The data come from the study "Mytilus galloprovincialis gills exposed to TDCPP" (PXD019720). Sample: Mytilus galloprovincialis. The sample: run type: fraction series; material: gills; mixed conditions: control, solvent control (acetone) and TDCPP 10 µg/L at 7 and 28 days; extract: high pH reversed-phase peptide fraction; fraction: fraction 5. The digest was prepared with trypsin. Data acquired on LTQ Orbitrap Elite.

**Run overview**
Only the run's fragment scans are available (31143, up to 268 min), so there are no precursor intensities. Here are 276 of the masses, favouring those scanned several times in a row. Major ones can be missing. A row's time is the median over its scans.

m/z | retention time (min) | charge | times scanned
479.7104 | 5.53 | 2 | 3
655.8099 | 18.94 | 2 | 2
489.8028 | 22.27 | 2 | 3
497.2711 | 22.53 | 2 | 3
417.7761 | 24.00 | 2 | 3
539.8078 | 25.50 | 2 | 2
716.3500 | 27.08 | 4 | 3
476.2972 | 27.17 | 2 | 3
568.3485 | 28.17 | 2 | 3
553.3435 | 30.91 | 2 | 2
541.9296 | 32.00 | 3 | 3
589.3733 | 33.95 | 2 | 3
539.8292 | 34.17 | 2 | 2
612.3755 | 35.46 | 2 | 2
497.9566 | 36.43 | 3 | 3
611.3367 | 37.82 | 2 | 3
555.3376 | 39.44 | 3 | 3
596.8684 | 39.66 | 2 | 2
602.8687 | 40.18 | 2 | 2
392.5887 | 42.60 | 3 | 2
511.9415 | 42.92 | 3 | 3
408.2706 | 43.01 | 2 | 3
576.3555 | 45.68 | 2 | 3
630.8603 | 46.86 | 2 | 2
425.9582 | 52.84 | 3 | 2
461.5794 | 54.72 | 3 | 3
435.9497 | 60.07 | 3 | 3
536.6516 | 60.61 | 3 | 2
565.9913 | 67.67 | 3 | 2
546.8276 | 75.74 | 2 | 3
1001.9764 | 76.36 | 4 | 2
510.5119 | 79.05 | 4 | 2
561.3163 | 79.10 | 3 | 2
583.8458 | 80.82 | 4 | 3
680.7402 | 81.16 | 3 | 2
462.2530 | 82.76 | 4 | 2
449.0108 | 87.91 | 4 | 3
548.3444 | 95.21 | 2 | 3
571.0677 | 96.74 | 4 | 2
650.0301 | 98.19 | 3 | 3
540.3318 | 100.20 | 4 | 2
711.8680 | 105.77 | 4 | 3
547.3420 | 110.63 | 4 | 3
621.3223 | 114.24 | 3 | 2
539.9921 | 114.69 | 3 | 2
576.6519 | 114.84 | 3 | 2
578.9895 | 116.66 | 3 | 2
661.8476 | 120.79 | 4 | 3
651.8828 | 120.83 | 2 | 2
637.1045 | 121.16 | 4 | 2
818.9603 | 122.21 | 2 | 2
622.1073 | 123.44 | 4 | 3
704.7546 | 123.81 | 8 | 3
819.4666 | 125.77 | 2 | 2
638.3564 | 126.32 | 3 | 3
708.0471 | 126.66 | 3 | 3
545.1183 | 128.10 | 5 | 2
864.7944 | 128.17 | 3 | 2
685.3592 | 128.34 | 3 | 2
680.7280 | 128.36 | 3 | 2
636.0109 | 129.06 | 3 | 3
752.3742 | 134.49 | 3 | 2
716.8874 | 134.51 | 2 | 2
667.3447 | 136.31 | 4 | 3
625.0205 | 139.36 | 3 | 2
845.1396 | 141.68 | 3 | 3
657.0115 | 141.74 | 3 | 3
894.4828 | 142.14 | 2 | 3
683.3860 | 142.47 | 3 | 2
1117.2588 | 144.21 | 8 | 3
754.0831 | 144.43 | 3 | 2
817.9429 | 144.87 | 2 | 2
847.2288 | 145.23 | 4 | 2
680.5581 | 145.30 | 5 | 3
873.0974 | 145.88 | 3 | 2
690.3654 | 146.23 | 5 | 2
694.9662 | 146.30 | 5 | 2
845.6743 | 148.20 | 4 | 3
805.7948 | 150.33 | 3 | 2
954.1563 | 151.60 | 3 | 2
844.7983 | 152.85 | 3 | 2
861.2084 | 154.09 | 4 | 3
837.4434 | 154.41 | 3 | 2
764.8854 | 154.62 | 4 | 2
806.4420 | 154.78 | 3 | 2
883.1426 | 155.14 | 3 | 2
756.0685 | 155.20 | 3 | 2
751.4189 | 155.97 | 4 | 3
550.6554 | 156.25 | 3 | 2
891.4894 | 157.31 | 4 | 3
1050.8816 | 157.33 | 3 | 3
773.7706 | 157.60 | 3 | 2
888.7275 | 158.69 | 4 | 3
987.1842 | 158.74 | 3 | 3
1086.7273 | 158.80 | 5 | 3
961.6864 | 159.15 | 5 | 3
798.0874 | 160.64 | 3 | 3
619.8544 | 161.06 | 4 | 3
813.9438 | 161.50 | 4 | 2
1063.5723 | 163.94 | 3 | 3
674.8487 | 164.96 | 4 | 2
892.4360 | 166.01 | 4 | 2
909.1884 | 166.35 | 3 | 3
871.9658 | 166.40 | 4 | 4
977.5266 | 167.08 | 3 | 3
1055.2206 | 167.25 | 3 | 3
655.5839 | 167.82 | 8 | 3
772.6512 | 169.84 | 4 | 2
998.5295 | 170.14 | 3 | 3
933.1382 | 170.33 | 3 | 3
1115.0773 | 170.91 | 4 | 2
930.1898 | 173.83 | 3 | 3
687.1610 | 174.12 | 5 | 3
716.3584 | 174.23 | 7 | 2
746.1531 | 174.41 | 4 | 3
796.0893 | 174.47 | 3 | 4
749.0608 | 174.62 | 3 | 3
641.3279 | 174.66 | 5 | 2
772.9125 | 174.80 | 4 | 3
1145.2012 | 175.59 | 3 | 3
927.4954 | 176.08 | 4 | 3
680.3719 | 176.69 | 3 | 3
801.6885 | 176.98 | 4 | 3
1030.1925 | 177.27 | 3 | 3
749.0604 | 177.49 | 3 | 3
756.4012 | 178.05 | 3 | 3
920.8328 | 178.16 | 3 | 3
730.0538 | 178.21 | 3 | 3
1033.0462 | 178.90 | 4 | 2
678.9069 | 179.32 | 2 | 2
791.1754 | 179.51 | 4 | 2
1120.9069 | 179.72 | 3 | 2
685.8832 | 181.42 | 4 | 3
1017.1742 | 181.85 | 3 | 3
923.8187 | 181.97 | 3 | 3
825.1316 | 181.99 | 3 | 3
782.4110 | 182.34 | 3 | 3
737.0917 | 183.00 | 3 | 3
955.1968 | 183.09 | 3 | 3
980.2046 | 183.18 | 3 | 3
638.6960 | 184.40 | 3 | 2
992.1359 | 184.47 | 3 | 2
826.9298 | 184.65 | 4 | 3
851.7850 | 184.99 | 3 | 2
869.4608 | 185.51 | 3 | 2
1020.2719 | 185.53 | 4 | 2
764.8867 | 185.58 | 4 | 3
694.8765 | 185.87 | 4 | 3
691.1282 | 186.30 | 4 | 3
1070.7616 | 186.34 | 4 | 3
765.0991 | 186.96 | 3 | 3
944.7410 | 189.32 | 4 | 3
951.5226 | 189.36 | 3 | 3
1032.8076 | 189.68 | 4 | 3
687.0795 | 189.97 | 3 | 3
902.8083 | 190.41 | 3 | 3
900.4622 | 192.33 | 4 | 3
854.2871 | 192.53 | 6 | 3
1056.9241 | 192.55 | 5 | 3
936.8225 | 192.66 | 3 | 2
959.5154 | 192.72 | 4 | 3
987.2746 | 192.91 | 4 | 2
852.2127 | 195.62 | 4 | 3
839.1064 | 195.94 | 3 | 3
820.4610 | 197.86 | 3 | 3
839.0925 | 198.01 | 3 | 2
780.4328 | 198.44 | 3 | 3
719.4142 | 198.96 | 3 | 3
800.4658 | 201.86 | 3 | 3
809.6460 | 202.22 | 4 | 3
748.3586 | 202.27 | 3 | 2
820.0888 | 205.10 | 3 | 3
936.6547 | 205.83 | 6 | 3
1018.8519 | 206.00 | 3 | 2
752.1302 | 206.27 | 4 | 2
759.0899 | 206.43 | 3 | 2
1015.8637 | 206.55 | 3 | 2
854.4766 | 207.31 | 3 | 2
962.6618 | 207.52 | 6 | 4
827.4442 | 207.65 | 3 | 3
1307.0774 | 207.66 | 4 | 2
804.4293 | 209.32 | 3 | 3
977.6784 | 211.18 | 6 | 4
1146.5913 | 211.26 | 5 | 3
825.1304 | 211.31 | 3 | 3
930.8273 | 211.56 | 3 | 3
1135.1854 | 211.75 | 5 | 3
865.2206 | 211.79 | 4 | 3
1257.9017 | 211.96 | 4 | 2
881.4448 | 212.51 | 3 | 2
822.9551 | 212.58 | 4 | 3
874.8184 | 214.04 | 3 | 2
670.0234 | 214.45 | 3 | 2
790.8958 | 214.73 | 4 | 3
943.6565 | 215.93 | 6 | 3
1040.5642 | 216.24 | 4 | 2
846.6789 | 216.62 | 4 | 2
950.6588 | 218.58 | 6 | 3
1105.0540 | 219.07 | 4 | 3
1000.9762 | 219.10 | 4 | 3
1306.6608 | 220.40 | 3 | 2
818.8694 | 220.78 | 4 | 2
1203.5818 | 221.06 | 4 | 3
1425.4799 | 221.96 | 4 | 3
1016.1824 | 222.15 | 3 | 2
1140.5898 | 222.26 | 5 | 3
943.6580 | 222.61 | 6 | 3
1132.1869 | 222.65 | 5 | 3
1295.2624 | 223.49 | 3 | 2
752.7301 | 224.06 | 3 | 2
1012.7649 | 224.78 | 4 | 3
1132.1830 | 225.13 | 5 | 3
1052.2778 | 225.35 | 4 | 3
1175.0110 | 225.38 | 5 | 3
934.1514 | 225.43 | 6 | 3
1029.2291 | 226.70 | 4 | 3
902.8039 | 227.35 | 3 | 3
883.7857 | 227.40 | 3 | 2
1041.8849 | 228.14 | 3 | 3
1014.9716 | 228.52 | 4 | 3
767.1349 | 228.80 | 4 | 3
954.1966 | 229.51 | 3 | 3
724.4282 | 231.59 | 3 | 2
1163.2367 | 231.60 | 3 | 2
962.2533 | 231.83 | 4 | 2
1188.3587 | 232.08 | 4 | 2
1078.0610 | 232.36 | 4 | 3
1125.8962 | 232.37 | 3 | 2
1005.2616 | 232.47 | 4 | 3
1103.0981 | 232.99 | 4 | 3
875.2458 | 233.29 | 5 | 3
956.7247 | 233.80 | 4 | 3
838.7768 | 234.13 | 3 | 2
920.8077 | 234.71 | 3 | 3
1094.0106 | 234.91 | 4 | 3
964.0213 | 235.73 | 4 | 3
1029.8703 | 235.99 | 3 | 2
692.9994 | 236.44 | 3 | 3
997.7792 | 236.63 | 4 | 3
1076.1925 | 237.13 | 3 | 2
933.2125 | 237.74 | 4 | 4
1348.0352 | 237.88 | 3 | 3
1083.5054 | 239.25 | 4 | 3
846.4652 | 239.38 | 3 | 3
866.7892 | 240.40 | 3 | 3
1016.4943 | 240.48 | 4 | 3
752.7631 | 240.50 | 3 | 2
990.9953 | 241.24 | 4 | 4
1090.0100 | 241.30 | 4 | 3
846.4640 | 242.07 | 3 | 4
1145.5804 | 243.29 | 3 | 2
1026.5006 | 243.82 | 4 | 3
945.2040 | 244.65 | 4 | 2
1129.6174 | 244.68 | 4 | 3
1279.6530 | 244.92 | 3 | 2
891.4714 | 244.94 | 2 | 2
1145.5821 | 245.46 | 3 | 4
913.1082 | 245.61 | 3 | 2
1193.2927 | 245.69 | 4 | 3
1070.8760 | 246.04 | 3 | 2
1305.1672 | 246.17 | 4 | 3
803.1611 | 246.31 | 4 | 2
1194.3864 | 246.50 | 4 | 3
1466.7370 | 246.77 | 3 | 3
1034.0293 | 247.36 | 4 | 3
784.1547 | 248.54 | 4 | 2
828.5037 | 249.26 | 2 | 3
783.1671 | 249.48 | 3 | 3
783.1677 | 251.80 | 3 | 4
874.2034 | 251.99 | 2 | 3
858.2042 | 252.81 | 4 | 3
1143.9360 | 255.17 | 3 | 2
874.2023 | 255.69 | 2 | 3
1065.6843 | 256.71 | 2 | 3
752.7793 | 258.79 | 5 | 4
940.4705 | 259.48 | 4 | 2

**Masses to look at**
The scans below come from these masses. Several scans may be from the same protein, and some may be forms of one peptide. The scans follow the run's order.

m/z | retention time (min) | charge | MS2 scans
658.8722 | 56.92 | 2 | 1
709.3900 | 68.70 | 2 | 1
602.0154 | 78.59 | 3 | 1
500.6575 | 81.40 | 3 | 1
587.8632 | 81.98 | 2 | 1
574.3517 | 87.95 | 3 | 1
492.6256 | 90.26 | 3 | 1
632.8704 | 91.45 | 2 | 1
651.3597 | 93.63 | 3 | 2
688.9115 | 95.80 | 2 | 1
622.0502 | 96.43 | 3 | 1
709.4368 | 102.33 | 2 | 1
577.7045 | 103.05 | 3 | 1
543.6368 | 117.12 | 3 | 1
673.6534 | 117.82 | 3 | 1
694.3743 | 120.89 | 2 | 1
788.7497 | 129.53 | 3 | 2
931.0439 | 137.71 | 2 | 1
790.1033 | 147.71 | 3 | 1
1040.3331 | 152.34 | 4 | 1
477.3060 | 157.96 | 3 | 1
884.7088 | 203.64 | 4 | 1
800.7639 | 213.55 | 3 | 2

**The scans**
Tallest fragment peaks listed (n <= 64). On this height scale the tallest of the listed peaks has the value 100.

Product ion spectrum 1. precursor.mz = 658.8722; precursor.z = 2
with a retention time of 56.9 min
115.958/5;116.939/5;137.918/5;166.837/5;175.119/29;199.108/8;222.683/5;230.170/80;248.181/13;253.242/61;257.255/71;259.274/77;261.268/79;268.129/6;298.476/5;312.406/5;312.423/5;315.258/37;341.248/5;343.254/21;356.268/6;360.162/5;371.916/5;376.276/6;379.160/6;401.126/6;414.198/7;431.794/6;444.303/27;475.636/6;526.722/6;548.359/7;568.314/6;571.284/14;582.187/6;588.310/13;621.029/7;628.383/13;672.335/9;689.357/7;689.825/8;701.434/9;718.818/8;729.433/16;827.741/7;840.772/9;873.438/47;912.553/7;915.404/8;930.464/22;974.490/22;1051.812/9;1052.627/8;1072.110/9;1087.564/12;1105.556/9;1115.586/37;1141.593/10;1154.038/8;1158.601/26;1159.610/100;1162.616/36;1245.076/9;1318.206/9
Peptide candidates:
#1 (+229.16)-ITPSTPTSQR	0.75
#2 anything else	0.25
From: Pericentriolar material 1 protein (MGAL_10B075933, A0A8B6DK06), if the peptide is right
Fragment matches: 175.119 y(1); 230.170 cleaved tag; 315.258 a(1); 343.254 b(1); 414.198 int(PTSQ); 444.303 b(2); 571.284 y(5)-17; 588.310 y(5); 628.383 b(4); 672.335 y(6)-17; 689.357 y(6); 701.434 a(5); 729.433 b(5); 873.438 y(8); 974.490 y(9)

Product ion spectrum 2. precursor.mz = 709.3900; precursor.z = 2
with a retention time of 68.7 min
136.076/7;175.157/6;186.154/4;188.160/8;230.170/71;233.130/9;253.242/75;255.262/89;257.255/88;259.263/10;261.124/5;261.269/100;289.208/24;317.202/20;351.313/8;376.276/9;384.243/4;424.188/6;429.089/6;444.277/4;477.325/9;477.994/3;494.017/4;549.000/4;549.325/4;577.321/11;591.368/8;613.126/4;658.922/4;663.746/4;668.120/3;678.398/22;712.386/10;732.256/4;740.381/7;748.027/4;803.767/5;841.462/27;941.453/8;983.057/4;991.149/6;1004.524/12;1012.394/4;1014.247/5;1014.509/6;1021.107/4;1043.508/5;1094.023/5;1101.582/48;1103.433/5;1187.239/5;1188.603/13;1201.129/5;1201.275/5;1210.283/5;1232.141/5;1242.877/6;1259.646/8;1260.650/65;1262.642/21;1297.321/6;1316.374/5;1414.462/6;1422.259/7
Peptide candidates:
#1 (+229.16)-SPYYSNTK(+229.16)	0.99
From: Uncharacterized protein (MGAL_10B068436, A0A8B6HIH3)
Fragment matches: 136.076 imm Y; 230.170 cleaved tag; 289.208 a(1); 317.202 b(1); 376.276 y(1); 424.188 int(PYY); 477.325 y(2); 549.325 a(3); 577.321 b(3); 591.368 y(3); 678.398 y(4); 712.386 a(4); 740.381 b(4); 841.462 y(5); 941.453 b(6); 1004.524 y(6); 1101.582 y(7)

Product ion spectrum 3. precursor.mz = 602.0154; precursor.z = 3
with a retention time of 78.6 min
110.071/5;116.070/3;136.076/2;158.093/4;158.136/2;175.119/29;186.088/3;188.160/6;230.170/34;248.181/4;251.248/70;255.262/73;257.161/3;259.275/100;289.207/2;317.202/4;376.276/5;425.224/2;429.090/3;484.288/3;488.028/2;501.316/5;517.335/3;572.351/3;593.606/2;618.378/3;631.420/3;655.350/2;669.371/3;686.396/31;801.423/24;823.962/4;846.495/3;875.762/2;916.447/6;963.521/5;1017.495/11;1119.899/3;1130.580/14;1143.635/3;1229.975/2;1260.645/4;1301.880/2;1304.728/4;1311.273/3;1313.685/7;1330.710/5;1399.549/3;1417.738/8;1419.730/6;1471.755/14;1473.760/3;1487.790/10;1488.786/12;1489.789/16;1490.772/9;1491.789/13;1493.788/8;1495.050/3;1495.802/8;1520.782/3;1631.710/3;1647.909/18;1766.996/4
Peptide candidates:
#1 (+229.16)-SK(+229.16)LTDDNANLVR	0.99
From: Uncharacterized protein (MGAL_10B076897, A0A8B6DLG9)
Fragment matches: 158.093 y(1)-17; 175.119 y(1); 230.170 cleaved tag; 257.161 y(2)-17; 289.207 a(1); 317.202 b(1); 484.288 y(4)-17; 501.316 y(4); 572.351 y(5); 669.371 y(6)-17; 686.396 y(6); 801.423 y(7); 916.447 y(8); 1017.495 y(9); 1130.580 y(10)

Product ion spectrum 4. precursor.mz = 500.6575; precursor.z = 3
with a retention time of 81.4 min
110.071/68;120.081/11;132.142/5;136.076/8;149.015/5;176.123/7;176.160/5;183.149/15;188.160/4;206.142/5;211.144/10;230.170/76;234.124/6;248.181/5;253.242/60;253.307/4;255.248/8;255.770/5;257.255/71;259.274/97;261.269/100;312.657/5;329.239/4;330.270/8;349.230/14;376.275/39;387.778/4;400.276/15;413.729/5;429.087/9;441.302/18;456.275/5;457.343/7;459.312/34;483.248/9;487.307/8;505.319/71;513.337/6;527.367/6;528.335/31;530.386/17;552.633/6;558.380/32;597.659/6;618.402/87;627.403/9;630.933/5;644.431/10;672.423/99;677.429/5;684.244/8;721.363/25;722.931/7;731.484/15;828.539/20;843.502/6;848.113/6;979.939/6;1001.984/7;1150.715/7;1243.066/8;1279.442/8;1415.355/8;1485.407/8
Peptide candidates:
#1 K(+229.16)TVNPLIEK(+229.16)	0.95
From: 60S ribosomal protein L7a (MGAL_10B087486, A0A8B6FKT0)
Fragment matches: 230.170 cleaved tag; 330.270 a(1); 376.275 y(1); 441.302 b(2)-18; 459.312 b(2); 487.307 y(2)-18; 505.319 y(2); 530.386 a(3); 558.380 b(3); 618.402 y(3); 644.431 a(4); 672.423 b(4); 731.484 y(4); 828.539 y(5)

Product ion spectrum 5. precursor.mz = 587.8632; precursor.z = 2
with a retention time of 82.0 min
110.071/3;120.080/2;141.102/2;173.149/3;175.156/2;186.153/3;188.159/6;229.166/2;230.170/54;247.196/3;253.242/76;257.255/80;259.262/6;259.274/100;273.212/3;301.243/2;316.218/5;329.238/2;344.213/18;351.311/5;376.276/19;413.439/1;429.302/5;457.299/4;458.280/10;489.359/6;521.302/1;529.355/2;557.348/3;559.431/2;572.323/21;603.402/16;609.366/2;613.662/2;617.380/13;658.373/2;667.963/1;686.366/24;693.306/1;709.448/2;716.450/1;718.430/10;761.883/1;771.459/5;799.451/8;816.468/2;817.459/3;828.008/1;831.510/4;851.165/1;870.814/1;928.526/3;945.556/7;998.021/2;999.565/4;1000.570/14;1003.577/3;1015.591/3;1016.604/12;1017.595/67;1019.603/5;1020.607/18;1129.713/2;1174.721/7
Peptide candidates:
#1 (+229.16)-VEVPSGK(+229.16) selected as M+1	0.30
#2 anything else	0.70
From: Uncharacterized protein (MGAL_10B087800, A0A8B6HRU8), if the peptide is right
Fragment matches: 230.170 cleaved tag; 301.243 a(1); 329.238 b(1); 376.276 y(1); 458.280 b(2); 529.355 a(3); 557.348 b(3); 617.380 y(4); 716.450 y(5)

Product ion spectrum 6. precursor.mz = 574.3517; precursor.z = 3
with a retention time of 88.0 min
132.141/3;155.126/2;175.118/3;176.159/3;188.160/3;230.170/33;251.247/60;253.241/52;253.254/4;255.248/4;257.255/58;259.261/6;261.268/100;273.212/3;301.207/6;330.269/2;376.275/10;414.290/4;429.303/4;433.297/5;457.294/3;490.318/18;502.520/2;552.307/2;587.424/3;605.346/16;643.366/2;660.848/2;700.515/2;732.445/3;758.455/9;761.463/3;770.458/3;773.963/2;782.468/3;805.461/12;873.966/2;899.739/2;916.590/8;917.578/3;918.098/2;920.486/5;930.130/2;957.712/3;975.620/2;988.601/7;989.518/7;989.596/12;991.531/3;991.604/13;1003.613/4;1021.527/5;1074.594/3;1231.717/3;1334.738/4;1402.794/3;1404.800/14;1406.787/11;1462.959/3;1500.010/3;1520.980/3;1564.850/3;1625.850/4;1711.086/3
Peptide candidates:
#1 (+229.16)-K(+229.16)ITVTDDNK(+229.16)	0.80
#2 anything else	0.20
From: DNA-directed DNA polymerase (MGAL_10B064729, A0A8B6GUQ7), if the peptide is right
Fragment matches: 230.170 cleaved tag; 376.275 y(1); 490.318 y(2); 587.424 b(1); 605.346 y(3); 700.515 b(2); 920.486 y(6); 1021.527 y(7); 1231.717 b(7)

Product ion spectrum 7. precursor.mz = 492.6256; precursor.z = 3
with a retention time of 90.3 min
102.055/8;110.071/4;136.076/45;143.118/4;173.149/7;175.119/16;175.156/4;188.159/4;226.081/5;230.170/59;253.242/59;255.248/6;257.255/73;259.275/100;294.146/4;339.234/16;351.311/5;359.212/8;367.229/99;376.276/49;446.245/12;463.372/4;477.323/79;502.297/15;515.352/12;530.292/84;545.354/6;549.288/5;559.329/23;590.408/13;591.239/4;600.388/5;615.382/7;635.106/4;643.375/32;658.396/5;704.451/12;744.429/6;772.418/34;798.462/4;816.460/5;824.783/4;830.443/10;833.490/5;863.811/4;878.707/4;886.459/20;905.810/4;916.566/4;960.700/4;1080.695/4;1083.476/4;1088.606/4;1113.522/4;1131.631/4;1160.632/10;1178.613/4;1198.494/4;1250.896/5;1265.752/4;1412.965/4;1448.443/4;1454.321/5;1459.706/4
Peptide candidates:
#1 (+229.16)-HYLENLTK(+229.16)	0.99
From: Uncharacterized protein (MGAL_10B076897, A0A8B6DLG9)
Fragment matches: 102.055 imm E; 110.071 imm H; 136.076 imm Y; 230.170 cleaved tag; 339.234 a(1); 367.229 b(1); 376.276 y(1); 477.323 y(2); 502.297 a(2); 530.292 b(2); 590.408 y(3); 615.382 a(3); 643.375 b(3); 704.451 y(4); 744.429 a(4); 772.418 b(4); 816.460 y(5)-17; 833.490 y(5); 886.459 b(5)

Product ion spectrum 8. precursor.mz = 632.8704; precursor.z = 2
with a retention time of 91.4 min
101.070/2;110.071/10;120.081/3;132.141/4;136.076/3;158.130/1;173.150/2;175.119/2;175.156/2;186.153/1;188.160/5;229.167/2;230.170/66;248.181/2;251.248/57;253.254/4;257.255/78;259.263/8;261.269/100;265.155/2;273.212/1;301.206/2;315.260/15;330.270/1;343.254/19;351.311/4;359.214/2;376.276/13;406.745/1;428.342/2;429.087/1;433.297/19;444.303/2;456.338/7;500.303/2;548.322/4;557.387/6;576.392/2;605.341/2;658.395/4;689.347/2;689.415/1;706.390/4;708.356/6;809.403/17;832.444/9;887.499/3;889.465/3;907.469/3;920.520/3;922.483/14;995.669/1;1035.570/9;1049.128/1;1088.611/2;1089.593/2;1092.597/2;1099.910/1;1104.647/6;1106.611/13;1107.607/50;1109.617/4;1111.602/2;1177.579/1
Peptide candidates:
#1 (+229.16)-LITC(+57.02)DGK(+229.16)	0.99
From: Uncharacterized protein (MGAL_10B028026, A0A8B6BZX5)
Fragment matches: 230.170 cleaved tag; 315.260 a(1); 343.254 b(1); 376.276 y(1); 428.342 a(2); 433.297 y(2); 456.338 b(2); 548.322 y(3); 557.387 b(3); 708.356 y(4); 809.403 y(5); 832.444 b(5); 889.465 b(6); 922.483 y(6)

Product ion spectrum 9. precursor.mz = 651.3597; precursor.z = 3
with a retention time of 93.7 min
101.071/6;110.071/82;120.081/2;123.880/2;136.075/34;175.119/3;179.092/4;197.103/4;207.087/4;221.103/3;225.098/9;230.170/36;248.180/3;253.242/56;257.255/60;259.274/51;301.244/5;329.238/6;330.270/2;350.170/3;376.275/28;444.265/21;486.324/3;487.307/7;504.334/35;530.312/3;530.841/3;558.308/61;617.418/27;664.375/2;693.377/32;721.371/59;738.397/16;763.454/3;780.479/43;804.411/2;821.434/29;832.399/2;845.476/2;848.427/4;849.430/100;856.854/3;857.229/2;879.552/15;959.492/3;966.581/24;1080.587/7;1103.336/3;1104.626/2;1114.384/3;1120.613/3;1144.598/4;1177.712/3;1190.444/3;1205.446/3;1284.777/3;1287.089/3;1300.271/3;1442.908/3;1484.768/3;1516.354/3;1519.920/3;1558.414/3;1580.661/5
Peptide candidates:
#1 (+229.16)-VDNYQHSVYIQK(+229.16)	0.99
From: Uncharacterized protein (MGAL_10B016439, A0A8B6GYH3)
Fragment matches: 101.071 imm Q; 110.071 imm H; 136.075 imm Y; 197.103 int(HS-28); 207.087 int(HS-18); 225.098 int(HS); 230.170 cleaved tag; 301.244 a(1); 329.238 b(1); 350.170 int(SVY); 376.275 y(1); 444.265 b(2); 486.324 y(2)-18; 487.307 y(2)-17; 504.334 y(2); 530.312 a(3); 558.308 b(3); 617.418 y(3); 693.377 a(4); 721.371 b(4); 763.454 y(4)-17; 780.479 y(4); 821.434 a(5); 832.399 b(5)-17; 849.430 b(5); 879.552 y(5); 966.581 y(6)

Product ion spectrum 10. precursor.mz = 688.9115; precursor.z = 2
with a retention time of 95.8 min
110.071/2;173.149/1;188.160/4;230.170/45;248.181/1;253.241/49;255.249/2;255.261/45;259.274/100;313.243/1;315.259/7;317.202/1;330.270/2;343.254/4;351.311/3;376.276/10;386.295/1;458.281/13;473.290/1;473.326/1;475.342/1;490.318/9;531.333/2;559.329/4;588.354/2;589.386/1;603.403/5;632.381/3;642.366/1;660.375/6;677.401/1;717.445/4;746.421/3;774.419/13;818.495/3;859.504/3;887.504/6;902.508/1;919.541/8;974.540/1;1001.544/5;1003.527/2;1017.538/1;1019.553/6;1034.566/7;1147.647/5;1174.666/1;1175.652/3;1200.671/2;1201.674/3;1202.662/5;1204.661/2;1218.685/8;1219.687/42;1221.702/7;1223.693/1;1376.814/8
Peptide candidates:
#1 (+229.16)-LDTTNLNK(+229.16)	0.99
From: Fibrinogen C-terminal domain-containing protein (MGAL_10B038501, A0A8B6G6L1)
Fragment matches: 230.170 cleaved tag; 315.259 a(1); 343.254 b(1); 376.276 y(1); 458.281 b(2); 473.290 y(2)-17; 490.318 y(2); 531.333 a(3); 559.329 b(3); 603.403 y(3); 632.381 a(4); 642.366 b(4)-18; 660.375 b(4); 717.445 y(4); 746.421 a(5); 774.419 b(5); 818.495 y(5); 859.504 a(6); 887.504 b(6); 902.508 y(6)-17; 919.541 y(6); 1001.544 b(7); 1017.538 y(7)-17; 1034.566 y(7); 1376.814 parent

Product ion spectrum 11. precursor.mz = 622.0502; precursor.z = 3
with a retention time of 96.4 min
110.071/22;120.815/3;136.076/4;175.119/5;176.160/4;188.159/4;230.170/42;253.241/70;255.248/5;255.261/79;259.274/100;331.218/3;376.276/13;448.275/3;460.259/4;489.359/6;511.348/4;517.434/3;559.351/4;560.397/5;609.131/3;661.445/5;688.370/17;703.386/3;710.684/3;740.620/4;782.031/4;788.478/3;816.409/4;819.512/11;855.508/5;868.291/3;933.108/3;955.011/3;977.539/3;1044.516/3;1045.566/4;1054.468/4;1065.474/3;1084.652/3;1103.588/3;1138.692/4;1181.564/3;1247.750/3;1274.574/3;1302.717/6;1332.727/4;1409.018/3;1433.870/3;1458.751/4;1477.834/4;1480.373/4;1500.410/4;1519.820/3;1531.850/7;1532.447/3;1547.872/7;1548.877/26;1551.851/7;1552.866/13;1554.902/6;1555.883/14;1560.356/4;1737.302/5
Peptide candidates:
#1 (+229.16)-TELDK(+229.16)SATALK(+229.16)	0.90
From: Uncharacterized protein (MGAL_10B076897, A0A8B6DLG9)
Fragment matches: 230.170 cleaved tag; 331.218 b(1); 376.276 y(1); 460.259 b(2); 489.359 y(2); 560.397 y(3); 661.445 y(4); 688.370 b(4); 819.512 y(6)

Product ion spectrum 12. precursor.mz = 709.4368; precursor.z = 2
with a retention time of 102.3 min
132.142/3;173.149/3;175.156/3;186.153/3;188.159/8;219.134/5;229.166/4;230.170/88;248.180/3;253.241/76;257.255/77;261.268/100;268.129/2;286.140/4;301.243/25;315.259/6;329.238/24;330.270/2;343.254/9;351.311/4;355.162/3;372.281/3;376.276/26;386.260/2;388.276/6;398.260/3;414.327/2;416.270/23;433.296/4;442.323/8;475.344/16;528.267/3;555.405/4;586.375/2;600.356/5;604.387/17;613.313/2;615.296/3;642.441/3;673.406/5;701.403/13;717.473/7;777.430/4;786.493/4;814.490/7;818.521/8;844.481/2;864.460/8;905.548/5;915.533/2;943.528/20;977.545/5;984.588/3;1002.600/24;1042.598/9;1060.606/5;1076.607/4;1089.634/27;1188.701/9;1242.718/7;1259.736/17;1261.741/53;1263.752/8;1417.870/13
Peptide candidates:
#1 (+229.16)-VSPSTIEVK(+229.16)	0.99
From: Protein disulfide isomerase family A, member 5 (MGAL_10B065086, A0A8B6DHP6)
Fragment matches: 230.170 cleaved tag; 268.129 int(PST-18); 286.140 int(PST); 301.243 a(1); 329.238 b(1); 376.276 y(1); 388.276 a(2); 398.260 b(2)-18; 416.270 b(2); 475.344 y(2); 528.267 int(PSTIE); 586.375 y(3)-18; 600.356 b(4); 604.387 y(3); 673.406 a(5); 701.403 b(5); 717.473 y(4); 786.493 a(6); 814.490 b(6); 818.521 y(5); 905.548 y(6); 915.533 a(7); 943.528 b(7); 984.588 y(7)-18; 1002.600 y(7); 1042.598 b(8); 1089.634 y(8); 1417.870 parent

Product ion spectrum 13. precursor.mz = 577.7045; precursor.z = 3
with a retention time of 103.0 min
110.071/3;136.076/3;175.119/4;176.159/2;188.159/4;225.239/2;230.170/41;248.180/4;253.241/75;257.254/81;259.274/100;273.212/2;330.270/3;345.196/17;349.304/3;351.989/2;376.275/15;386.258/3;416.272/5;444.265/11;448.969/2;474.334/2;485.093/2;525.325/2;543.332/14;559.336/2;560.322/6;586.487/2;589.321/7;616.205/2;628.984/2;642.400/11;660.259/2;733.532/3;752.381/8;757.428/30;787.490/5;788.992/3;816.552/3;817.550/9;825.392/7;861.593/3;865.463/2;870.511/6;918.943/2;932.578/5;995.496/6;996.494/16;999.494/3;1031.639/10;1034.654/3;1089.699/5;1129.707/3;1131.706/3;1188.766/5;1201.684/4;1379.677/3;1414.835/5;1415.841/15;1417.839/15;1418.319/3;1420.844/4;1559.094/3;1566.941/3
Peptide candidates:
#1 (+229.16)-DVVVDIQK(+229.16)K(+229.16)	0.99
From: Nuclear migration protein nudC (MGAL_10B074680, A0A8B6GXZ3)
Fragment matches: 230.170 cleaved tag; 345.196 b(1); 376.275 y(1); 416.272 a(2); 444.265 b(2); 525.325 b(3)-18; 543.332 b(3); 642.400 b(4); 733.532 y(2); 757.428 b(5); 861.593 y(3); 870.511 b(6); 1089.699 y(5); 1188.766 y(6)

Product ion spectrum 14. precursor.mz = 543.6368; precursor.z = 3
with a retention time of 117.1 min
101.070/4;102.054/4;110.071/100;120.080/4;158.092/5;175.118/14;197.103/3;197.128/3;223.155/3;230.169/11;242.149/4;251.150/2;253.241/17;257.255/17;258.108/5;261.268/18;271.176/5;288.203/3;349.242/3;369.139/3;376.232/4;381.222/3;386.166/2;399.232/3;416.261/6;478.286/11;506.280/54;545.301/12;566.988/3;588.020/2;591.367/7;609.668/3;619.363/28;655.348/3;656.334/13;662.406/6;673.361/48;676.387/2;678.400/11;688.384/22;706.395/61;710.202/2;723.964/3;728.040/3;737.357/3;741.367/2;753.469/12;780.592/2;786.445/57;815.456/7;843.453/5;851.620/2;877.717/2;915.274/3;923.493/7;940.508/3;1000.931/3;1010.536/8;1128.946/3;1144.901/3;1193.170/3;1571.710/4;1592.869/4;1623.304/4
Peptide candidates:
#1 (+229.16)-FEISHLQEQLR	0.99
From: Uncharacterized protein (MGAL_10B076897, A0A8B6DLG9)
Fragment matches: 101.070 imm Q; 102.054 imm E; 110.071 imm H; 120.080 imm F; 158.092 y(1)-17; 175.118 y(1); 223.155 int(HL-28); 230.169 cleaved tag; 242.149 int(LQ); 251.150 int(HL); 258.108 int(QE); 271.176 y(2)-17; 288.203 y(2); 349.242 a(1); 386.166 int(QEQ); 399.232 y(3)-17; 416.261 y(3); 478.286 a(2); 506.280 b(2); 545.301 y(4); 591.367 a(3); 619.363 b(3); 655.348 y(5)-18; 656.334 y(5)-17; 673.361 y(5); 678.400 a(4); 688.384 b(4)-18; 706.395 b(4); 786.445 y(6); 815.456 a(5); 843.453 b(5); 1010.536 y(8)

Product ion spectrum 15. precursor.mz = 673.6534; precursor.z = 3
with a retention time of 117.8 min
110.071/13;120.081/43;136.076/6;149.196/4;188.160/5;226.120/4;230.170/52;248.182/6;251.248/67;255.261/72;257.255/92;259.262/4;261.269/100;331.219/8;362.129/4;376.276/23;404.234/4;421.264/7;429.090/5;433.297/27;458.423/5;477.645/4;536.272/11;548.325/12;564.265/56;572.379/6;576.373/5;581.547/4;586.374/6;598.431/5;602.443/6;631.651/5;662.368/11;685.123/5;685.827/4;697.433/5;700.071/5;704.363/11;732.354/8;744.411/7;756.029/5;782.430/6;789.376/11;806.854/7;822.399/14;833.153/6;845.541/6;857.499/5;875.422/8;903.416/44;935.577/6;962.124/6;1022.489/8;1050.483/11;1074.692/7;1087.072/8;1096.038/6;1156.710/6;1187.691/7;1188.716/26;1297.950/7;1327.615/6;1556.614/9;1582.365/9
Peptide candidates:
#1 (+229.16)-SSC(+57.02)PAGNFFC(+57.02)NN(+0.98)GK(+229.16)	0.98
From: Uncharacterized protein (MGAL_10B087800, A0A8B6HRU8)
Fragment matches: 120.081 imm F; 226.120 int(PAG); 230.170 cleaved tag; 376.276 y(1); 404.234 b(2); 433.297 y(2); 536.272 a(3); 548.325 y(3); 564.265 b(3); 662.368 y(4); 704.363 a(5); 732.354 b(5); 789.376 b(6); 822.399 y(5); 875.422 a(7); 903.416 b(7); 1022.489 a(8); 1050.483 b(8)

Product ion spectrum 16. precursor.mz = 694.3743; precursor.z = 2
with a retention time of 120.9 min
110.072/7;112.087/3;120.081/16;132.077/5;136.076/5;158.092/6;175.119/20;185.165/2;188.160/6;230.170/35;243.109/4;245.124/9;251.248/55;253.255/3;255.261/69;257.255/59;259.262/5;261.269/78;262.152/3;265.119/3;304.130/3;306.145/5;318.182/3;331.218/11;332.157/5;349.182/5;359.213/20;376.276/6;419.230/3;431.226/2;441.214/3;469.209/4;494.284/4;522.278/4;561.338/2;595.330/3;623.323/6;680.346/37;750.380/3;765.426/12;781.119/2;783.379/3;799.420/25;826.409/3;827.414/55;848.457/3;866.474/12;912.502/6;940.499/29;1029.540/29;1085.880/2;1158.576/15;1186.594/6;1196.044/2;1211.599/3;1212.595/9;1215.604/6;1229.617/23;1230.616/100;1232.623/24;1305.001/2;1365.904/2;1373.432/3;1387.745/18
Peptide candidates:
#1 (+229.16)-EYTGFLVSSR	0.99
From: Uncharacterized protein (MGAL_10B054552, A0A8B6FDF4)
Fragment matches: 112.087 imm R-17; 120.081 imm F; 136.076 imm Y; 158.092 y(1)-17; 175.119 y(1); 230.170 cleaved tag; 245.124 y(2)-17; 262.152 y(2); 306.145 int(TGF); 318.182 int(GFL); 331.218 a(1); 332.157 y(3)-17; 349.182 y(3); 359.213 b(1); 419.230 int(TGFL); 431.226 y(4)-17; 469.209 int(YTGF); 494.284 a(2); 522.278 b(2); 561.338 y(5); 595.330 a(3); 623.323 b(3); 680.346 b(4); 765.426 y(7); 799.420 a(5); 827.414 b(5); 848.457 y(8)-18; 866.474 y(8); 912.502 a(6); 940.499 b(6); 1029.540 y(9); 1387.745 parent

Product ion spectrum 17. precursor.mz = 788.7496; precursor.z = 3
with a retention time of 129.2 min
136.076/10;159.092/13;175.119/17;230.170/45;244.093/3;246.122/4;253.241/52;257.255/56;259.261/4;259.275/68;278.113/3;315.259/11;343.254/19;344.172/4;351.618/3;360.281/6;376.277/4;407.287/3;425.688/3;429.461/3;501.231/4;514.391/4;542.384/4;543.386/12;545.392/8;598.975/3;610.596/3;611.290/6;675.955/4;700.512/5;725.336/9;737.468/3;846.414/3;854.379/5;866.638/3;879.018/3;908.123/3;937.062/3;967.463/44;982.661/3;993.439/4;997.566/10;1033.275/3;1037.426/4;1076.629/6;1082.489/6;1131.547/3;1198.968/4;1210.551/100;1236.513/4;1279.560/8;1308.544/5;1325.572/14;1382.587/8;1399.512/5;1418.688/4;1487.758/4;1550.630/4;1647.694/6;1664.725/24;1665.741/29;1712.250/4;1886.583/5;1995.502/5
Peptide candidates:
#1 (+229.16)-LK(+229.16)PNAGN(+0.98)GADLENYSWR	0.99
From: Nuclear migration protein nudC (MGAL_10B074680, A0A8B6GXZ3)
Fragment matches: 136.076 imm Y; 159.092 imm W; 175.119 y(1); 230.170 cleaved tag; 244.093 int(EN); 278.113 int(NY); 315.259 a(1); 343.254 b(1); 344.172 y(2)-17; 611.290 y(4); 700.512 b(2); 725.336 y(5); 854.379 y(6); 967.463 y(7); 1082.489 y(8); 1210.551 y(10); 1308.544 y(11)-17; 1325.572 y(11); 1382.587 y(12); 1647.694 y(15)-17; 1664.725 y(15); 1665.741 y(15) isotope

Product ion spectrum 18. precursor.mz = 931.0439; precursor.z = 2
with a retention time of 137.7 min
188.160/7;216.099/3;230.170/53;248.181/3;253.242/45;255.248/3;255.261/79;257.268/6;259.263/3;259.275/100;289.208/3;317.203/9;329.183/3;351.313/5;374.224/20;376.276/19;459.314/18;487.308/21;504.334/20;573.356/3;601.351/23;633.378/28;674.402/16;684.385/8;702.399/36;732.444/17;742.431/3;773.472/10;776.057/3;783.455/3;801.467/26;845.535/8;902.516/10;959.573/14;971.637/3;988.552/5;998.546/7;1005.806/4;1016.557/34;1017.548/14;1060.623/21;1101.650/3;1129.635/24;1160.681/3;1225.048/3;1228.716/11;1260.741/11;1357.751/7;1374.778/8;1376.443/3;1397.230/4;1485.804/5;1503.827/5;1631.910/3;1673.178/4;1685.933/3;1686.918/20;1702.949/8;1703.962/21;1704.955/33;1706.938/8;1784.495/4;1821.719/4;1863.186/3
Peptide candidates:
#1 (+229.16)-SGINTVTNLVEQK(+229.16)	0.99
From: 60S ribosomal protein L7a (MGAL_10B087486, A0A8B6FKT0)
Fragment matches: 216.099 int(NT); 230.170 cleaved tag; 289.208 a(1); 317.203 b(1); 329.183 int(INT); 374.224 b(2); 376.276 y(1); 459.314 a(3); 487.308 b(3); 504.334 y(2); 573.356 a(4); 601.351 b(4); 633.378 y(3); 674.402 a(5); 684.385 b(5)-18; 702.399 b(5); 732.444 y(4); 773.472 a(6); 783.455 b(6)-18; 801.467 b(6); 845.535 y(5); 902.516 b(7); 959.573 y(6); 998.546 b(8)-18; 1016.557 b(8); 1060.623 y(7); 1101.650 a(9); 1129.635 b(9); 1228.716 b(10); 1260.741 y(9); 1357.751 b(11); 1374.778 y(10); 1485.804 b(12)

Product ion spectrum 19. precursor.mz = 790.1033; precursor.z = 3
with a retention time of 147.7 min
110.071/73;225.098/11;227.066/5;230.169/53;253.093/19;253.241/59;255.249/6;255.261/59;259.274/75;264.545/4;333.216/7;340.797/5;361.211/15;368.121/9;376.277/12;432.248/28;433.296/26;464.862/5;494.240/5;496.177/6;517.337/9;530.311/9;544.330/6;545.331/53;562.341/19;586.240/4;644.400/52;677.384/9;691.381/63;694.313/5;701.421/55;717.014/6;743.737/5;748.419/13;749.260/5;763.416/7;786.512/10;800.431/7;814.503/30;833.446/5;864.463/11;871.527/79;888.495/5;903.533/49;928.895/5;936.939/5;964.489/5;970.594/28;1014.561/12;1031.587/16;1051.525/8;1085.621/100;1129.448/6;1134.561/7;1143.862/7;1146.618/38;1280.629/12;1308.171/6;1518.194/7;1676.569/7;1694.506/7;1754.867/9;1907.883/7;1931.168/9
Peptide candidates:
#1 (+229.16)-MALVGLGVDHDQLVEEGK(+229.16)	0.99
From: Ubiquinol-cytochrome c reductase core subunit 2 (MGAL_10B022994, A0A8B6BL03)
Fragment matches: 110.071 imm H; 225.098 int(DH-28); 230.169 cleaved tag; 253.093 int(DH); 333.216 a(1); 361.211 b(1); 368.121 int(DHD); 376.277 y(1); 432.248 b(2); 433.296 y(2); 496.177 int(DHDQ); 517.337 a(3); 544.330 y(3)-18; 545.331 b(3); 562.341 y(3); 644.400 b(4); 691.381 y(4); 701.421 b(5); 786.512 a(6); 814.503 b(6); 871.527 b(7); 903.533 y(6); 970.594 b(8); 1014.561 y(7)-17; 1031.587 y(7); 1085.621 b(9); 1146.618 y(8)

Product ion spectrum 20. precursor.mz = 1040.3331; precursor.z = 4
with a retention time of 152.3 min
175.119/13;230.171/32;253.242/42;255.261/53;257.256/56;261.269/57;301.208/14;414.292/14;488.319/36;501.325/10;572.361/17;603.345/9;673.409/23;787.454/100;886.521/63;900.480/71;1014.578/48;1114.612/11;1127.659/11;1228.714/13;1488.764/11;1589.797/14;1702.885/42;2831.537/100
Peptide candidates:
#1 (+229.16)-AISATNVQITVPK(+229.16)SDK(+229.16)DLTSGTETLPAEDVITR	0.99
From: Uncharacterized protein (MGAL_10B087800, A0A8B6HRU8)
Fragment matches: 175.119 y(1); 230.171 cleaved tag; 301.208 b(1); 414.292 b(2); 488.319 y(4); 501.325 b(3); 572.361 b(4); 603.345 y(5); 673.409 b(5); 787.454 b(6); 886.521 b(7); 900.480 y(8); 1014.578 b(8); 1114.612 y(10); 1127.659 b(9); 1228.714 b(10); 1488.764 y(14); 1589.797 y(15); 1702.885 y(16); 2831.537 y(22)

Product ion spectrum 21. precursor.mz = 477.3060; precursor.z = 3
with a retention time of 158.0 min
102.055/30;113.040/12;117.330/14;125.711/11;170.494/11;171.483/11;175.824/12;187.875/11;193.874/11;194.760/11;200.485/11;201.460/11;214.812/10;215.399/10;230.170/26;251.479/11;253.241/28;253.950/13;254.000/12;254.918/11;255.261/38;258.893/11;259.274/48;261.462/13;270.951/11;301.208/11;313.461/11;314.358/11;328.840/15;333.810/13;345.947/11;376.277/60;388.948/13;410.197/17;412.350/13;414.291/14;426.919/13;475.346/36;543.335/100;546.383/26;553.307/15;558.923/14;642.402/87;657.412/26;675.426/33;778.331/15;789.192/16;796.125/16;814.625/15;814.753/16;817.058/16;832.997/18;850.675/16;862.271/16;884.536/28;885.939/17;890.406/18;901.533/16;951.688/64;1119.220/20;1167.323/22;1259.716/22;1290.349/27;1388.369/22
Peptide candidates:
#1 (+229.16)-ALEVLEAVK(+229.16)	0.99
From: T-complex protein 1 subunit zeta (MGAL_10B007667, A0A8B6F9J1)
Fragment matches: 102.055 imm E; 230.170 cleaved tag; 301.208 b(1); 376.277 y(1); 414.291 b(2); 475.346 y(2); 543.335 b(3); 546.383 y(3); 642.402 b(4); 657.412 y(4)-18; 675.426 y(4); 884.536 b(6)

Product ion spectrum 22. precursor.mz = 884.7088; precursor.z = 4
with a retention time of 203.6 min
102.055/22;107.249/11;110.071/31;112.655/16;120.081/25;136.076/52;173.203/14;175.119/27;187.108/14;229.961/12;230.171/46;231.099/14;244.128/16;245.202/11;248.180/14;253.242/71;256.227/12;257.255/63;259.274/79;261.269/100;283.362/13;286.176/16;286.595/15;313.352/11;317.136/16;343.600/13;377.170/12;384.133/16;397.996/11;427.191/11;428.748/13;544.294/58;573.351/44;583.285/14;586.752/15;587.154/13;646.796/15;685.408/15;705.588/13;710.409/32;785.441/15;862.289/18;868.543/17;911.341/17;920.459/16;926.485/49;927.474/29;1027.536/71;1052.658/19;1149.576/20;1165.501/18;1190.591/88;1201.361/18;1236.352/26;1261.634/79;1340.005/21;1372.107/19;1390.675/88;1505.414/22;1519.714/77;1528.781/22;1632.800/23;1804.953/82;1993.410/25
Peptide candidates:
#1 (+229.16)-NAEIGNK(+229.16)DFELDVLEEAYTSEHWLVR	0.90
From: Dolichyl-diphosphooligosaccharide--protein glycosyltransferase subunit STT3A (MGAL_10B015109, A0A8B6H044)
Fragment matches: 102.055 imm E; 110.071 imm H; 120.081 imm F; 136.076 imm Y; 175.119 y(1); 230.171 cleaved tag; 544.294 b(3); 573.351 y(4); 710.409 y(5); 926.485 y(7); 1027.536 y(8); 1190.591 y(9); 1261.634 y(10); 1390.675 y(11); 1519.714 y(12); 1632.800 y(13); 1804.953 b(12)

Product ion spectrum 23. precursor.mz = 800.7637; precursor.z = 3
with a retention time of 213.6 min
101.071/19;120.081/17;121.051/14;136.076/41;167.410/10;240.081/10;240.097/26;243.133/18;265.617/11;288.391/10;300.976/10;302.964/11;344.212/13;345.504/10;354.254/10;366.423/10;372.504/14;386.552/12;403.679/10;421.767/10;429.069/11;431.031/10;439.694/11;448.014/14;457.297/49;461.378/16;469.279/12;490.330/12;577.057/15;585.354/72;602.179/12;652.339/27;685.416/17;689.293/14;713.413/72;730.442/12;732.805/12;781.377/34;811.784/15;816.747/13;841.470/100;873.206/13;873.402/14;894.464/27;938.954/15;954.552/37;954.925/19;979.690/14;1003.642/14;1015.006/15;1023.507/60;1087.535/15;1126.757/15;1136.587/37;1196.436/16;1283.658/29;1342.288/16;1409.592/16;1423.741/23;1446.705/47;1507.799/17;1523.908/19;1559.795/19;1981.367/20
Peptide candidates:
#1 (+229.16)-NLQQQIYFLELESNYLR	0.99
From: Uncharacterized protein (MGAL_10B076897, A0A8B6DLG9)
Fragment matches: 101.071 imm Q; 120.081 imm F; 136.076 imm Y; 243.133 int(LE); 344.212 b(1); 457.297 b(2); 585.354 b(3); 652.339 y(5); 685.416 a(4); 713.413 b(4); 781.377 y(6); 841.470 b(5); 894.464 y(7); 954.552 b(6); 1023.507 y(8); 1136.587 y(9); 1283.658 y(10); 1559.795 y(12)

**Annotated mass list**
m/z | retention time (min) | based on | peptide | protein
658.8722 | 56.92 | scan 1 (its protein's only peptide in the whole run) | (+229.16)-ITPSTPTSQR (uncertain) | Pericentriolar material 1 protein (A0A8B6DK06), if the peptide is right (rests on one peptide)
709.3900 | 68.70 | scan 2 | (+229.16)-SPYYSNTK(+229.16) | Uncharacterized protein (A0A8B6HIH3)
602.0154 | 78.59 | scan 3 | (+229.16)-SK(+229.16)LTDDNANLVR | Uncharacterized protein (A0A8B6DLG9)
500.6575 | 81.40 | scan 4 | K(+229.16)TVNPLIEK(+229.16) | 60S ribosomal protein L7a (A0A8B6FKT0)
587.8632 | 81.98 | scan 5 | (+229.16)-VEVPSGK(+229.16) selected as M+1 (only a guess) | Uncharacterized protein (A0A8B6HRU8), if the peptide is right
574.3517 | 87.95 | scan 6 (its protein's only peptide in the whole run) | (+229.16)-K(+229.16)ITVTDDNK(+229.16) (uncertain) | DNA-directed DNA polymerase (A0A8B6GUQ7), if the peptide is right (rests on one peptide)
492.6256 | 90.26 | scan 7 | (+229.16)-HYLENLTK(+229.16) | Uncharacterized protein (A0A8B6DLG9)
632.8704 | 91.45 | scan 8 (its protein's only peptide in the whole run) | (+229.16)-LITC(+57.02)DGK(+229.16) | Uncharacterized protein (A0A8B6BZX5) (rests on one peptide)
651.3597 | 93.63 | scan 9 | (+229.16)-VDNYQHSVYIQK(+229.16) | Uncharacterized protein (A0A8B6GYH3)
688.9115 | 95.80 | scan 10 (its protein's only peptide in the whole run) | (+229.16)-LDTTNLNK(+229.16) | Fibrinogen C-terminal domain-containing protein (A0A8B6G6L1) (rests on one peptide)
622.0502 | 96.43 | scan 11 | (+229.16)-TELDK(+229.16)SATALK(+229.16) | Uncharacterized protein (A0A8B6DLG9)
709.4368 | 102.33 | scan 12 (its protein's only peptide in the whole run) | (+229.16)-VSPSTIEVK(+229.16) | Protein disulfide isomerase family A, member 5 (A0A8B6DHP6) (rests on one peptide)
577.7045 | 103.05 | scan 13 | (+229.16)-DVVVDIQK(+229.16)K(+229.16) | Nuclear migration protein nudC (A0A8B6GXZ3)
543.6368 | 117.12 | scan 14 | (+229.16)-FEISHLQEQLR | Uncharacterized protein (A0A8B6DLG9)
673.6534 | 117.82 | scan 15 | (+229.16)-SSC(+57.02)PAGNFFC(+57.02)NN(+0.98)GK(+229.16) | Uncharacterized protein (A0A8B6HRU8)
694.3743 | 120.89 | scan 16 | (+229.16)-EYTGFLVSSR | Uncharacterized protein (A0A8B6FDF4)
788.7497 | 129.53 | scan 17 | (+229.16)-LK(+229.16)PNAGN(+0.98)GADLENYSWR | Nuclear migration protein nudC (A0A8B6GXZ3)
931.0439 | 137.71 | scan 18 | (+229.16)-SGINTVTNLVEQK(+229.16) | 60S ribosomal protein L7a (A0A8B6FKT0)
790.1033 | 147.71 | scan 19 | (+229.16)-MALVGLGVDHDQLVEEGK(+229.16) | Ubiquinol-cytochrome c reductase core subunit 2 (A0A8B6BL03)
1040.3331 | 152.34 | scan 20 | (+229.16)-AISATNVQITVPK(+229.16)SDK(+229.16)DLTSGTETLPAEDVITR | Uncharacterized protein (A0A8B6HRU8)
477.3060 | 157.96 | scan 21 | (+229.16)-ALEVLEAVK(+229.16) | T-complex protein 1 subunit zeta (A0A8B6F9J1)
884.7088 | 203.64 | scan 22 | (+229.16)-NAEIGNK(+229.16)DFELDVLEEAYTSEHWLVR | Dolichyl-diphosphooligosaccharide--protein glycosyltransferase subunit STT3A (A0A8B6H044)
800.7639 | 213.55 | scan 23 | (+229.16)-NLQQQIYFLELESNYLR | Uncharacterized protein (A0A8B6DLG9)

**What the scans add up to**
- Scans 3, 7, 11, 14 and 23: 5 peptides of Uncharacterized protein (MGAL_10B076897, A0A8B6DLG9). These scans cover residues 97-113, 216-226, 321-332, 381-391 and 399-406 of its 529 residues.
- Scans 4 and 18: 2 peptides of 60S ribosomal protein L7a (MGAL_10B087486, A0A8B6FKT0). These scans cover residues 26-34 and 138-150 of its 250 residues.
- Scans 13 and 17: 2 peptides of Nuclear migration protein nudC (MGAL_10B074680, A0A8B6GXZ3). These scans cover residues 161-177 and 199-207 of its 333 residues.
- Scans 15 and 20: 2 peptides of Uncharacterized protein (MGAL_10B087800, A0A8B6HRU8). These scans cover residues 165-178 and 2891-2923 of its 2948 residues. Scan 5 may belong here too.